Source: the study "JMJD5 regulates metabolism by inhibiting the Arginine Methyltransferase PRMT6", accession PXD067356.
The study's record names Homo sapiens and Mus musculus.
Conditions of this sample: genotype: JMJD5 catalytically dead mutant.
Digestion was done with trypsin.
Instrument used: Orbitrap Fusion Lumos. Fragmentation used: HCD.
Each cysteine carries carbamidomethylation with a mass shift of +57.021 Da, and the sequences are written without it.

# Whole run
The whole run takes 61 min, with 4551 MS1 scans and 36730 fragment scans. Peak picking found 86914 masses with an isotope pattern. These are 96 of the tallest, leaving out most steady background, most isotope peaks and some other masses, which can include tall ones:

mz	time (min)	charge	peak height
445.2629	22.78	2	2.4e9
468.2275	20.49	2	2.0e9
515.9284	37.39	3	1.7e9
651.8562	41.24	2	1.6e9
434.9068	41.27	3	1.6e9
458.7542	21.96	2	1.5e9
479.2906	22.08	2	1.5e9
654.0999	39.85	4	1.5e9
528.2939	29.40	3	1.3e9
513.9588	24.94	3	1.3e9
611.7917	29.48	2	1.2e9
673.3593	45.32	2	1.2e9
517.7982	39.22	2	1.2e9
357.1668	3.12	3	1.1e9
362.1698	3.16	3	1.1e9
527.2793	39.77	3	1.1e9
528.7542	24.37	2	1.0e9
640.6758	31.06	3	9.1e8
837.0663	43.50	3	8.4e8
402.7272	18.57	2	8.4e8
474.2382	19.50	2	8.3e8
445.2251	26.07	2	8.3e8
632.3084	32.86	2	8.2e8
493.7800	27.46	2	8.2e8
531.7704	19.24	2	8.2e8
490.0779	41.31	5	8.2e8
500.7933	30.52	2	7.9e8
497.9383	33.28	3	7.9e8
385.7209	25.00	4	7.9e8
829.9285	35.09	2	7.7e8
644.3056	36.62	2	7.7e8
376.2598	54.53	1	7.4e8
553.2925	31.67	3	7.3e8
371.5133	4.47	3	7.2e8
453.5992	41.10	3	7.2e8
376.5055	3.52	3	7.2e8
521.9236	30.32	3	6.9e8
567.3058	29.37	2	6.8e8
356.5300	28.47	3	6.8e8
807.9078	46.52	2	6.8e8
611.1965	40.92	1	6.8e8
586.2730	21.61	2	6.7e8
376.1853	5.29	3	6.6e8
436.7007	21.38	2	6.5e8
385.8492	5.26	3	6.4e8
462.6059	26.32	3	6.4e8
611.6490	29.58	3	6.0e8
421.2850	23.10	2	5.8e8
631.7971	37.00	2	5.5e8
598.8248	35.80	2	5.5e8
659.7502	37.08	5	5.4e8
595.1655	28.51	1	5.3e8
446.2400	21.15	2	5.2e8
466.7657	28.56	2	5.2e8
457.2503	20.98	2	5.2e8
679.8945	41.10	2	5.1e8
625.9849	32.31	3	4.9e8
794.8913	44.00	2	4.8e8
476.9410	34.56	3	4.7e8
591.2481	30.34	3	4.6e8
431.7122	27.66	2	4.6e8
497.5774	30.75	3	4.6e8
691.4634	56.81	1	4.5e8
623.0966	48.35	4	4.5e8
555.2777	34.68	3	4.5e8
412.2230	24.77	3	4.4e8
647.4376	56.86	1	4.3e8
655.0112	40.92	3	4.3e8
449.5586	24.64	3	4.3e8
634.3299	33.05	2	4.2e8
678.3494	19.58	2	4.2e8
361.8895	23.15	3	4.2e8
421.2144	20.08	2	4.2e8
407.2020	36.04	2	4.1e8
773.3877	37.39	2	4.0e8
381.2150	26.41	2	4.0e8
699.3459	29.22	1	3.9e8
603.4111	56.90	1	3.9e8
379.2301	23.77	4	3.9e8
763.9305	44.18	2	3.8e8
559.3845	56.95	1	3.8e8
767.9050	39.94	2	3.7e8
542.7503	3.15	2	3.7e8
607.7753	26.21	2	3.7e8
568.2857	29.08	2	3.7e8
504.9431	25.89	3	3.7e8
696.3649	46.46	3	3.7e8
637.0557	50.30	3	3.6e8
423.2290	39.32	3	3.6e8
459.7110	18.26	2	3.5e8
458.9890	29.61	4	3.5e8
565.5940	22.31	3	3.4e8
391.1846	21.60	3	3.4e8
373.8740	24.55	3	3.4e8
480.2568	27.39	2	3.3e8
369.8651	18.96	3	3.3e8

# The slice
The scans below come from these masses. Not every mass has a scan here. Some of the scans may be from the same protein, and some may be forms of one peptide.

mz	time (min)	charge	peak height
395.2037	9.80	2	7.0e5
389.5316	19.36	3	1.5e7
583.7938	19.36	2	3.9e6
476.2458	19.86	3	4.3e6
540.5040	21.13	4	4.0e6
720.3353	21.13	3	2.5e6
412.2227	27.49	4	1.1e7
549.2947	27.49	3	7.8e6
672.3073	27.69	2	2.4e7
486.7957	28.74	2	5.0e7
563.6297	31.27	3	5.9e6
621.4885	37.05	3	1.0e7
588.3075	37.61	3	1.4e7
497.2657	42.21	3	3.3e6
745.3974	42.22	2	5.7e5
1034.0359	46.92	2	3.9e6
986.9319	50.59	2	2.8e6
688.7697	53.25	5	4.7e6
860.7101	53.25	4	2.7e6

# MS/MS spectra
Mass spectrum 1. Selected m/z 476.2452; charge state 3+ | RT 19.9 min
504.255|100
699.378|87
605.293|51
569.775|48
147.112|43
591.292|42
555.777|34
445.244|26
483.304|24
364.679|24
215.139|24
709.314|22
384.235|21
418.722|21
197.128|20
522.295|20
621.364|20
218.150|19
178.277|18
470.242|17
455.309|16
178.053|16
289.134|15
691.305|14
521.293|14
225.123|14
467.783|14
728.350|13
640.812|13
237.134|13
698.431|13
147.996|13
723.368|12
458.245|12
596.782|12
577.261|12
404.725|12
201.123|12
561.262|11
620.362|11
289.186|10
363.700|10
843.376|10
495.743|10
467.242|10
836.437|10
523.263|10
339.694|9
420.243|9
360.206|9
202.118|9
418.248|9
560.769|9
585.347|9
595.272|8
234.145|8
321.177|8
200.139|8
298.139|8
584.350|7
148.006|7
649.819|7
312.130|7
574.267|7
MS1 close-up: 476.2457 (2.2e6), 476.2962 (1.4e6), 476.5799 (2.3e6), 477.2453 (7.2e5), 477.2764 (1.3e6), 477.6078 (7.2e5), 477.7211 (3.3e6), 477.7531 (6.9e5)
Suggested sequence: RGLGVTDHNGMAAK (0.99)
Protein: Trinucleotide repeat-containing gene 6C protein (TNRC6C, Q9HCJ0)
Labelled peaks: 147.112 = y1, 218.150 = y2, 289.186 = y3, 591.292 = y6, 728.350 = y7, 364.679 = y7++, 843.376 = y8, 384.235 = b4, 483.304 = b5, 584.350 = b6, 699.378 = b7, 836.437 = b8, 418.722 = b8++, 504.255 = b10++, 569.775 = b11++, 605.293 = b12++, 640.812 = b13++, 200.139 = y2-H2O, 201.123 = y2-NH3, 574.267 = y6-NH3, 495.743 = b10-NH3++, 560.769 = b11-H2O++, 561.262 = b11-NH3++, 596.782 = b12-NH3++, 455.309 = a5, 470.242 = precursor-H2O+++

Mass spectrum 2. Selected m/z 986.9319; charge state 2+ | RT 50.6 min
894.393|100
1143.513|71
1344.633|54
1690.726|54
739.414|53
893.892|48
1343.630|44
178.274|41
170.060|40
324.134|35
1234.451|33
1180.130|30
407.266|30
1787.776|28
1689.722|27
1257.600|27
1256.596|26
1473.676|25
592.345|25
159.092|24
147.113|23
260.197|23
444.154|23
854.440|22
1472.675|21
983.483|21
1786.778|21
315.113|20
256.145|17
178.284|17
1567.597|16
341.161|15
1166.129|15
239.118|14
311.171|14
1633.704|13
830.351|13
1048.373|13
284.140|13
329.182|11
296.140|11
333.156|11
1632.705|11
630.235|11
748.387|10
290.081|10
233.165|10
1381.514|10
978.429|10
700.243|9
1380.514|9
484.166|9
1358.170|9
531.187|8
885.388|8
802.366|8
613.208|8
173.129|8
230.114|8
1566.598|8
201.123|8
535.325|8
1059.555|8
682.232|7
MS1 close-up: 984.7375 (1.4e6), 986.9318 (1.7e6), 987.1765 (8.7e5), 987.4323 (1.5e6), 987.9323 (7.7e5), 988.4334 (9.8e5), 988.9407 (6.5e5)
Suggested sequence: WPGCESICEDFGQFLK (0.99)
Protein: Forkhead box protein P2 (FOXP2, O15409)
Labelled peaks: 147.113 = y1, 260.197 = y2, 407.266 = y3, 535.325 = y4, 592.345 = y5, 739.414 = y6, 854.440 = y7, 983.483 = y8, 1143.513 = y9, 1256.596 = y10, 1343.630 = y11, 1472.675 = y12, 1632.705 = y13, 1689.722 = y14, 1786.778 = y15, 893.892 = y15++, 284.140 = b2, 341.161 = b3, 630.235 = b5, 830.351 = b7, 1234.451 = b10, 1381.514 = b11, 1566.598 = b13, 885.388 = y15-NH3++, 256.145 = a2, 173.129 = internal SI-CO, 201.123 = internal SI, 290.081 = internal CE, 315.113 = internal PGC, 333.156 = internal FGQ, 444.154 = internal PGCE, 531.187 = internal PGCES, 159.092 = imm. W, 894.393 = y15++ isotope, 1257.600 = y10 isotope, 1344.633 = y11 isotope, 1473.676 = y12 isotope, 1633.704 = y13 isotope, 1690.726 = y14 isotope, 1787.776 = y15 isotope

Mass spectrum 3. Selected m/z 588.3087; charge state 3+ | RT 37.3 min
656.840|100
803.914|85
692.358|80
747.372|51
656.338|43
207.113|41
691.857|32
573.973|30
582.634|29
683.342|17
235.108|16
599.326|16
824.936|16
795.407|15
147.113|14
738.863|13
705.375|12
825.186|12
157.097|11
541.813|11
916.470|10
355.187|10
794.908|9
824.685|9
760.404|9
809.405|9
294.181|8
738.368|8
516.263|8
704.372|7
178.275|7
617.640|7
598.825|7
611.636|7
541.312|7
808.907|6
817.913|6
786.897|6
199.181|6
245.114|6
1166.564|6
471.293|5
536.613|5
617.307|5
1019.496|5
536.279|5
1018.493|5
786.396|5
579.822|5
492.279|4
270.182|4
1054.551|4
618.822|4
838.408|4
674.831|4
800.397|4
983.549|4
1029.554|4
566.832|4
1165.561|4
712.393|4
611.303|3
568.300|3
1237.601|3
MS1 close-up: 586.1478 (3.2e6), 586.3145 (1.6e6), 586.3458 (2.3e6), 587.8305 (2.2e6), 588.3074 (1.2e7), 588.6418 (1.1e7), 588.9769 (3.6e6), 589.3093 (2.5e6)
Suggested sequence: (+43.01)-ILQERIEEMRTSSK (0.85)
Protein: M-phase phosphoprotein 9 (MPHOSPH9, Q99550)
Labelled peaks: 147.113 = y1, 355.187 = y6++, 838.408 = y7, 618.822 = y10++, 683.342 = y11++, 747.372 = y12++, 803.914 = y13++, 536.279 = y13+++, 157.097 = b1, 270.182 = b2, 1054.551 = b8, 808.907 = b13++, 674.831 = y11-NH3++, 738.368 = y12-H2O++, 738.863 = y12-NH3++, 794.908 = y13-H2O++, 795.407 = y13-NH3++, 800.397 = b13-NH3++, 582.634 = precursor-NH3+++, 536.613 = y13+++ isotope, 809.405 = b13++ isotope

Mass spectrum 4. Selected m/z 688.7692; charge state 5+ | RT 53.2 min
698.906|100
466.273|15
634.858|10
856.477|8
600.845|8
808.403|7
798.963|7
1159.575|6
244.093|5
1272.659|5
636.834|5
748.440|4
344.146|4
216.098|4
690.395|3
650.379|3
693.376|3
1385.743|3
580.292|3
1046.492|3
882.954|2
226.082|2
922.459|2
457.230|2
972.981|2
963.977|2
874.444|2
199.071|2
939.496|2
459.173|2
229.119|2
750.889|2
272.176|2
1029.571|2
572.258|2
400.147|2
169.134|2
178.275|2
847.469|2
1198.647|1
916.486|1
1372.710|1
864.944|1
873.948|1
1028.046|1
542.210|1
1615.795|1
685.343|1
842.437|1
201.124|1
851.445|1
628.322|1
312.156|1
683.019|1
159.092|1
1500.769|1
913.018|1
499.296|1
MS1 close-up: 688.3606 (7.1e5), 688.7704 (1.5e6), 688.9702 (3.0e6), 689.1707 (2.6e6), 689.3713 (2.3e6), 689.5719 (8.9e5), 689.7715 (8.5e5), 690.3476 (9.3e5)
Suggested sequence: NESSPIRFDILLDDLDTVPVSTLQRTNPRK (0.90)
Protein: M-phase phosphoprotein 9 (MPHOSPH9, Q99550)
Labelled peaks: 600.845 = y10++, 650.379 = y11++, 698.906 = y12++, 466.273 = y12+++, 748.440 = y13++, 499.296 = y13+++, 798.963 = y14++, 856.477 = y15++, 913.018 = y16++, 1028.046 = y18++, 244.093 = b2, 1046.492 = b9, 1159.575 = b10, 580.292 = b10++, 1272.659 = b11, 636.834 = b11++, 1385.743 = b12, 693.376 = b12++, 1500.769 = b13, 750.889 = b13++, 1615.795 = b14, 808.403 = b14++, 864.944 = b15++, 922.459 = b16++, 972.981 = b17++, 690.395 = y12-NH3++, 847.469 = y15-H2O++, 226.082 = b2-H2O, 400.147 = b4-H2O, 457.230 = b8-H2O++, 628.322 = b11-NH3++, 963.977 = b17-H2O++, 216.098 = a2, 201.124 = internal TV, 229.119 = internal DI, 344.146 = internal LDD, 459.173 = internal DDLD

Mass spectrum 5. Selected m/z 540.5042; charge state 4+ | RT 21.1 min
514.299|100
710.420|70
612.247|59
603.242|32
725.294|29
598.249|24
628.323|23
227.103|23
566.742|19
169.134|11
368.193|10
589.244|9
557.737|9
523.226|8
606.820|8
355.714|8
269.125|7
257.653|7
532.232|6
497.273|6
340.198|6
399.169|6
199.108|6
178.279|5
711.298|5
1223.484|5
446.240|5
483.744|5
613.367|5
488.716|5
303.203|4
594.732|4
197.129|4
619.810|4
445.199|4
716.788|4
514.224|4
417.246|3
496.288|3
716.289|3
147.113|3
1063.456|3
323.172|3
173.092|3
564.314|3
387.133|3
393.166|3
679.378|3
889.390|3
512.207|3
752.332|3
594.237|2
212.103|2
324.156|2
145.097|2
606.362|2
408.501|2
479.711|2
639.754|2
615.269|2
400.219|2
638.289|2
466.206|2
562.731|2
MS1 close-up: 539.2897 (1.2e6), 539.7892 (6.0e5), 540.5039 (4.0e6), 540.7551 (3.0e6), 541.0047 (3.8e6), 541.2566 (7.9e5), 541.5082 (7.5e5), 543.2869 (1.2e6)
Suggested sequence: ATDNHVNHSSCPEPVPNGVK (0.99)
Protein: M-phase phosphoprotein 9 (MPHOSPH9, Q99550)
Labelled peaks: 147.113 = y1, 303.203 = y3, 417.246 = y4, 514.299 = y5, 257.653 = y5++, 613.367 = y6, 710.420 = y7, 355.714 = y7++, 173.092 = b2, 638.289 = b6, 752.332 = b7, 889.390 = b8, 445.199 = b8++, 488.716 = b9++, 1063.456 = b10, 532.232 = b10++, 1223.484 = b11, 612.247 = b11++, 408.501 = b11+++, 725.294 = b13++, 400.219 = y4-NH3, 497.273 = y5-NH3, 479.711 = b9-H2O++, 523.226 = b10-H2O++, 603.242 = b11-H2O++, 716.289 = b13-H2O++, 716.788 = b13-NH3++, 145.097 = a2, 169.134 = internal PV-CO, 197.129 = internal PV, 199.108 = internal PE-CO, 212.103 = internal PN, 227.103 = internal PE, 269.125 = internal PNG, 324.156 = internal PEP, 368.193 = internal VPNG, 387.133 = internal CPE, 466.206 = internal DNHV, 564.314 = internal PVPNGV

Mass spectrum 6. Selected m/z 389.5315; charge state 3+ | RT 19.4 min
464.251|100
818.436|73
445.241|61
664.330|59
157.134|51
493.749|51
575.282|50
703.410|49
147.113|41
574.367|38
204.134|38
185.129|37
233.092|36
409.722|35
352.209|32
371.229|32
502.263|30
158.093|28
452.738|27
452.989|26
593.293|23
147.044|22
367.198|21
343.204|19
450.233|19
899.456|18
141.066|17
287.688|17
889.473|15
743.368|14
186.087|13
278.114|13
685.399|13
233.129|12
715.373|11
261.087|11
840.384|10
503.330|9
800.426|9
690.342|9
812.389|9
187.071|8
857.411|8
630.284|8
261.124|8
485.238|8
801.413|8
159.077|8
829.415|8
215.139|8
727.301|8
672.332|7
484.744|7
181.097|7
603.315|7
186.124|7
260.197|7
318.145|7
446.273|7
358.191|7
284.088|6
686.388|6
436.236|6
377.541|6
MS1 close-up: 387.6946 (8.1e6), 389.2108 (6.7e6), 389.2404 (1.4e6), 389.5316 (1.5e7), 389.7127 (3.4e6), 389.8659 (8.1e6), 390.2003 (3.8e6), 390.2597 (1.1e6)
Suggested sequence: YNADEARSLK (0.99)
Protein: Eukaryotic translation initiation factor 1A, X-chromosomal (EIF1AX, P47813) (or a close relative)
Labelled peaks: 147.113 = y1, 260.197 = y2, 503.330 = y4, 574.367 = y5, 287.688 = y5++, 703.410 = y6, 352.209 = y6++, 818.436 = y7, 409.722 = y7++, 889.473 = y8, 445.241 = y8++, 502.263 = y9++, 278.114 = b2, 685.399 = y6-H2O, 686.388 = y6-NH3, 343.204 = y6-H2O++, 800.426 = y7-H2O, 801.413 = y7-NH3, 436.236 = y8-H2O++, 493.749 = y9-NH3++, 261.087 = b2-NH3

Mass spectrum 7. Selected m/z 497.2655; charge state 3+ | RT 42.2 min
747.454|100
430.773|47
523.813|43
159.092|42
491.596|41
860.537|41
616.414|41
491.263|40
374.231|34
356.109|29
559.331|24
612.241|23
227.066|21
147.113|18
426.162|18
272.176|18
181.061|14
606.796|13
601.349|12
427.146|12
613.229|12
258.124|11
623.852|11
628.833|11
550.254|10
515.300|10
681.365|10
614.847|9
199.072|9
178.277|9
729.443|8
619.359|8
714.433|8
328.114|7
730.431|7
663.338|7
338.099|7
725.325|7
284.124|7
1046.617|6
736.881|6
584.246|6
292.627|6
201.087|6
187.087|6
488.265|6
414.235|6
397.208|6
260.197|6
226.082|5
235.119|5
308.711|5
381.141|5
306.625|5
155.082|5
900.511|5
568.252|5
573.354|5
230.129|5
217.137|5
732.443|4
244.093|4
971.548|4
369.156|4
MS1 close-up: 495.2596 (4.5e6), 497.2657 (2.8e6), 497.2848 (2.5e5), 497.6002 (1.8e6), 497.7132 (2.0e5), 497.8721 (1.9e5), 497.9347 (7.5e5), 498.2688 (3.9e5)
Suggested sequence: QDEAWIMSRLIK (0.99)
Protein: Trinucleotide repeat-containing gene 6C protein (TNRC6C, Q9HCJ0)
Labelled peaks: 147.113 = y1, 260.197 = y2, 616.414 = y5, 308.711 = y5++, 747.454 = y6, 374.231 = y6++, 860.537 = y7, 430.773 = y7++, 1046.617 = y8, 523.813 = y8++, 559.331 = y9++, 623.852 = y10++, 681.365 = y11++, 244.093 = b2, 729.443 = y6-H2O, 730.431 = y6-NH3, 515.300 = y8-NH3++, 614.847 = y10-H2O++, 226.082 = b2-H2O, 227.066 = b2-NH3, 356.109 = b3-NH3, 426.162 = b4-H2O, 427.146 = b4-NH3, 612.241 = b5-H2O, 613.229 = b5-NH3, 725.325 = b6-H2O, 550.254 = b9-H2O++, 606.796 = b10-H2O++, 663.338 = b11-H2O++, 491.263 = precursor-H2O+++, 201.087 = internal EA, 230.129 = internal AW-CO, 258.124 = internal AW, 488.265 = internal IMSR, 159.092 = imm. W, 491.596 = precursor-H2O+++ isotope

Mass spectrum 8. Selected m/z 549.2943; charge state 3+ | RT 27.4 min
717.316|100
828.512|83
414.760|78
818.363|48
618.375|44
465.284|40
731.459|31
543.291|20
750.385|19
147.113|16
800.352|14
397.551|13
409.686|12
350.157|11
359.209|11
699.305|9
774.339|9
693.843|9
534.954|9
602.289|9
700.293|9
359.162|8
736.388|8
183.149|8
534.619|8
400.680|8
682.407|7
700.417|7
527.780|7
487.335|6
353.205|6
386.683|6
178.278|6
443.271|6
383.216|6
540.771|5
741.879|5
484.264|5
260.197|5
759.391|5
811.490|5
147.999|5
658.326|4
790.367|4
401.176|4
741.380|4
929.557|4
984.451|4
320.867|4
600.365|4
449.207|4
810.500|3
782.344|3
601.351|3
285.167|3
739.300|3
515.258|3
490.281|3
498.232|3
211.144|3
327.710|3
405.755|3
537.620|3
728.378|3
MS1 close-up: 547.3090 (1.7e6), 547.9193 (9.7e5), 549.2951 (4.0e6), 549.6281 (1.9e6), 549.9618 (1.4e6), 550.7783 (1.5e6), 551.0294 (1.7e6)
Suggested sequence: QRETSDTPIMRALK (0.99)
Protein: M-phase phosphoprotein 9 (MPHOSPH9, Q99550)
Labelled peaks: 147.113 = y1, 260.197 = y2, 487.335 = y4, 618.375 = y5, 731.459 = y6, 828.512 = y7, 414.760 = y7++, 929.557 = y8, 465.284 = y8++, 285.167 = b2, 515.258 = b4, 602.289 = b5, 717.316 = b6, 359.162 = b6++, 818.363 = b7, 409.686 = b7++, 658.326 = b11++, 693.843 = b12++, 750.385 = b13++, 601.351 = y5-NH3, 811.490 = y7-NH3, 498.232 = b4-NH3, 699.305 = b6-H2O, 700.293 = b6-NH3, 350.157 = b6-H2O++, 800.352 = b7-H2O, 400.680 = b7-H2O++, 401.176 = b7-NH3++, 449.207 = b8-H2O++, 741.380 = b13-H2O++, 741.879 = b13-NH3++, 790.367 = a7, 543.291 = precursor-H2O+++, 183.149 = internal PI-CO, 211.144 = internal PI, 682.407 = internal PIMRAL

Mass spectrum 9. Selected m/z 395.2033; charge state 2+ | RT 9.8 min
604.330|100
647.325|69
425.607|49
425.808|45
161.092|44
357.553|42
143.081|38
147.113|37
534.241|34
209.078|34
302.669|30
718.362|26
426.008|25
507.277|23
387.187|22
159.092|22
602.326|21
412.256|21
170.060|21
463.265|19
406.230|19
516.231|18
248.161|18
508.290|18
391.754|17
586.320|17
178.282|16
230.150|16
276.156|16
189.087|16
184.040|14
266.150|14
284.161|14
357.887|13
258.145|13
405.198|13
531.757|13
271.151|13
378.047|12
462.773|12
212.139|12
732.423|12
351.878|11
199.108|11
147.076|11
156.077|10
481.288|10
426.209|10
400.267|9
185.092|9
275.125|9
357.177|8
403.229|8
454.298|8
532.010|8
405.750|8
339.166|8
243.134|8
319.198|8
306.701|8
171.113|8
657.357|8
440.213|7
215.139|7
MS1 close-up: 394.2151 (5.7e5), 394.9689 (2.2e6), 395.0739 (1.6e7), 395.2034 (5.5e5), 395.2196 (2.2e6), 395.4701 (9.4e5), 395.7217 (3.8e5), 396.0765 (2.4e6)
Suggested sequence: AALEEEK (0.95)
Protein: NF-X1-type zinc finger protein NFXL1 (NFXL1, Q6ZNB6)
Labelled peaks: 147.113 = y1, 276.156 = y2, 405.198 = y3, 534.241 = y4, 647.325 = y5, 718.362 = y6, 143.081 = b2, 258.145 = y2-H2O, 387.187 = y3-H2O, 516.231 = y4-H2O
Looks chimeric with: TSSGTKPSVKPTSATK, charge 4, m/z 394.97; its peaks: 189.087 = b2, 248.161 = y2, 319.198 = y3, 406.230 = y4, 507.277 = y5, 604.330 = y6, 732.423 = y7

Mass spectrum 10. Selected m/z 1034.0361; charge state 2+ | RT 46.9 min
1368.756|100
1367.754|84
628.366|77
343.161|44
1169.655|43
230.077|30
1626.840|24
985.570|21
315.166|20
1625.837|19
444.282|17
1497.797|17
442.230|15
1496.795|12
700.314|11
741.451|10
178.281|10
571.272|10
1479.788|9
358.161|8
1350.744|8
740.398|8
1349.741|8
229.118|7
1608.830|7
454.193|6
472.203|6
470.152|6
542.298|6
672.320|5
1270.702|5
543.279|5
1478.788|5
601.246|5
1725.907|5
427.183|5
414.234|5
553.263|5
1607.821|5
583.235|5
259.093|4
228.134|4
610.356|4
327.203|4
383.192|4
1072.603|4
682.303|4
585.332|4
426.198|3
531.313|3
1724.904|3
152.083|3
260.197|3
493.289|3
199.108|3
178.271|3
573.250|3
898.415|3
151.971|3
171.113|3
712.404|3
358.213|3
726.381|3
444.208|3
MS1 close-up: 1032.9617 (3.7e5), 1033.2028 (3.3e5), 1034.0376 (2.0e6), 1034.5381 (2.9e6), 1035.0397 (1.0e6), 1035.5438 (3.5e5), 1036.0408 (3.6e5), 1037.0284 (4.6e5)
Suggested sequence: DGGLVEEPTPSPFLPSPSLK (0.99)
Protein: Trinucleotide repeat-containing gene 6C protein (TNRC6C, Q9HCJ0)
Labelled peaks: 260.197 = y2, 444.282 = y4, 531.313 = y5, 628.366 = y6, 741.451 = y7, 985.570 = y9, 1072.603 = y10, 1169.655 = y11, 585.332 = y11++, 1270.702 = y12, 1367.754 = y13, 1496.795 = y14, 1625.837 = y15, 1724.904 = y16, 230.077 = b3, 343.161 = b4, 442.230 = b5, 571.272 = b6, 700.314 = b7, 898.415 = b9, 610.356 = y6-H2O, 1349.741 = y13-H2O, 1478.788 = y14-H2O, 1607.821 = y15-H2O, 553.263 = b6-H2O, 682.303 = b7-H2O, 315.166 = a4, 414.234 = a5, 543.279 = a6, 672.320 = a7, 171.113 = internal GL, 199.108 = internal PT, 228.134 = internal GGL, 229.118 = internal VE, 259.093 = internal EE, 327.203 = internal GGLV, 358.161 = internal VEE, 358.213 = internal PFL, 383.192 = internal PTPS, 542.298 = internal PSPFL, 1350.744 = y13-H2O isotope, 1368.756 = y13 isotope, 1479.788 = y14-H2O isotope, 1497.797 = y14 isotope, 1608.830 = y15-H2O isotope, 1626.840 = y15 isotope, 1725.907 = y16 isotope

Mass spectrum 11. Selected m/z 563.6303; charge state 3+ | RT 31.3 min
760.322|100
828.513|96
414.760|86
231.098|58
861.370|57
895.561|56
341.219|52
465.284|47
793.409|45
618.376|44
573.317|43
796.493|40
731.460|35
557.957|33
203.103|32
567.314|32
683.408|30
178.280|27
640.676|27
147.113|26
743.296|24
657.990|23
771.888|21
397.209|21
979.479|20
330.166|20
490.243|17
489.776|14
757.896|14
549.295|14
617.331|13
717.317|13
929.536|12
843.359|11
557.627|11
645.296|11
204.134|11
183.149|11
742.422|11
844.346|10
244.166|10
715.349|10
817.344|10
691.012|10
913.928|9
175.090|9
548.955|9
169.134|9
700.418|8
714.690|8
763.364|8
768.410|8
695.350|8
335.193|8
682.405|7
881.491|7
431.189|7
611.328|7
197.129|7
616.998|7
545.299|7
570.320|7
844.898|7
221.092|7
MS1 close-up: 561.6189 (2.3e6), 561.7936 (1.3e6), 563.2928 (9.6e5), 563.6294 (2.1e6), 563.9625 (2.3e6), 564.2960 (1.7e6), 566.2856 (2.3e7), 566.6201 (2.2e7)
Against scan 8, this peptide measures about 43.01 Da heavier. Recurring here: scan 8's y1, y5, y6, y7, y7++ and y8++. Shifted by that mass, divided by the ion's charge: scan 8's b5 to 645.296, b6 to 760.322, b7 to 861.370, b7++ to 431.189, b12++ to 715.349.
Suggested sequence: (+43.01)-QRETSDTPIMRALK (0.70)
Protein: M-phase phosphoprotein 9 (MPHOSPH9, Q99550), if the peptide is right
Labelled peaks: 147.113 = y1, 618.376 = y5, 731.460 = y6, 828.513 = y7, 414.760 = y7++, 465.284 = y8++, 645.296 = b5, 760.322 = b6, 861.370 = b7, 431.189 = b7++, 715.349 = b12++, 771.888 = b13++, 743.296 = b6-NH3, 843.359 = b7-H2O, 844.346 = b7-NH3, 557.627 = precursor-H2O+++, 557.957 = precursor-NH3+++, 203.103 = internal ET-CO, 231.098 = internal ET, 682.405 = internal PIMRAL

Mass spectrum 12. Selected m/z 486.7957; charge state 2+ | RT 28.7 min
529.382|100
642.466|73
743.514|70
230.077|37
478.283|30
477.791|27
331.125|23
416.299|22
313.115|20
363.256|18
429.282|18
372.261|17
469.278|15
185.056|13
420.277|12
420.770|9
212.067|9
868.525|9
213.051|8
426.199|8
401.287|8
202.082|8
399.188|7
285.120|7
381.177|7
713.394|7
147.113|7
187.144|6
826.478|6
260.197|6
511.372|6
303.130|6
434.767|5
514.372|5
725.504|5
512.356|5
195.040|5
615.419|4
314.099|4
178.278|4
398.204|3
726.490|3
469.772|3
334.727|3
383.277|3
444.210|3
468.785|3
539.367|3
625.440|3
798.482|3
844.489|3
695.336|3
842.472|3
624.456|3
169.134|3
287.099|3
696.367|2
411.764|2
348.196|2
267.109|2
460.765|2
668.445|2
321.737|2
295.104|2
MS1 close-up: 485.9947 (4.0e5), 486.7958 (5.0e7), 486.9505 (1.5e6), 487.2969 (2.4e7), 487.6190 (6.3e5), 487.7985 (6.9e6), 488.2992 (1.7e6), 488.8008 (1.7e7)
Suggested sequence: DNTIIRLK (0.99)
Protein: M-phase phosphoprotein 9 (MPHOSPH9, Q99550)
Labelled peaks: 147.113 = y1, 260.197 = y2, 416.299 = y3, 529.382 = y4, 642.466 = y5, 321.737 = y5++, 743.514 = y6, 372.261 = y6++, 429.282 = y7++, 230.077 = b2, 331.125 = b3, 444.210 = b4, 713.394 = b6, 826.478 = b7, 511.372 = y4-H2O, 512.356 = y4-NH3, 625.440 = y5-NH3, 725.504 = y6-H2O, 726.490 = y6-NH3, 363.256 = y6-H2O++, 420.277 = y7-H2O++, 420.770 = y7-NH3++, 212.067 = b2-H2O, 213.051 = b2-NH3, 313.115 = b3-H2O, 314.099 = b3-NH3, 426.199 = b4-H2O, 696.367 = b6-NH3, 348.196 = b6-H2O++, 202.082 = a2, 303.130 = a3, 798.482 = a7, 477.791 = precursor-H2O++, 478.283 = precursor-NH3++, 383.277 = internal IIR

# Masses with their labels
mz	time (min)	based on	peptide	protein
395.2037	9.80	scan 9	AALEEEK	NFXL1
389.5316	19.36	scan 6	YNADEARSLK	EIF1AX (or a close relative)
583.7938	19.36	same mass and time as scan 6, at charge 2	YNADEARSLK	EIF1AX (or a close relative)
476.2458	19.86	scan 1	RGLGVTDHNGMAAK	TNRC6C
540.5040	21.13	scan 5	ATDNHVNHSSCPEPVPNGVK	MPHOSPH9
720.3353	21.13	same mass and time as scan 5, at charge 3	ATDNHVNHSSCPEPVPNGVK	MPHOSPH9
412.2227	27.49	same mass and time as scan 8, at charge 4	QRETSDTPIMRALK	MPHOSPH9
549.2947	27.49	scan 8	QRETSDTPIMRALK	MPHOSPH9
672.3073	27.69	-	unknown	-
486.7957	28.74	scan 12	DNTIIRLK	MPHOSPH9
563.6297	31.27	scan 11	(+43.01)-QRETSDTPIMRALK (uncertain)	MPHOSPH9, if the peptide is right
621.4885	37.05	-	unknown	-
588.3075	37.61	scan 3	(+43.01)-ILQERIEEMRTSSK	MPHOSPH9
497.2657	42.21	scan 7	QDEAWIMSRLIK	TNRC6C
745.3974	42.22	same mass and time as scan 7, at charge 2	QDEAWIMSRLIK	TNRC6C
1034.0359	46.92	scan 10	DGGLVEEPTPSPFLPSPSLK	TNRC6C
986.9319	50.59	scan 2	WPGCESICEDFGQFLK	FOXP2
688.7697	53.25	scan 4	NESSPIRFDILLDDLDTVPVSTLQRTNPRK	MPHOSPH9
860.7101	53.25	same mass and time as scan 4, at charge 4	NESSPIRFDILLDDLDTVPVSTLQRTNPRK	MPHOSPH9

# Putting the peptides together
- Scans 1, 7 and 10: 3 peptides of Trinucleotide repeat-containing gene 6C protein (TNRC6C, Q9HCJ0). These scans cover residues 1141-1152, 1192-1205 and 1228-1247 of its 1936 residues.
- Scans 3, 4, 5, 8 and 12: 5 peptides of M-phase phosphoprotein 9 (MPHOSPH9, Q99550). These scans cover residues 691-704, 707-714, 887-900, 1004-1033 and 1052-1071 of its 1183 residues. Scan 11 may belong here too.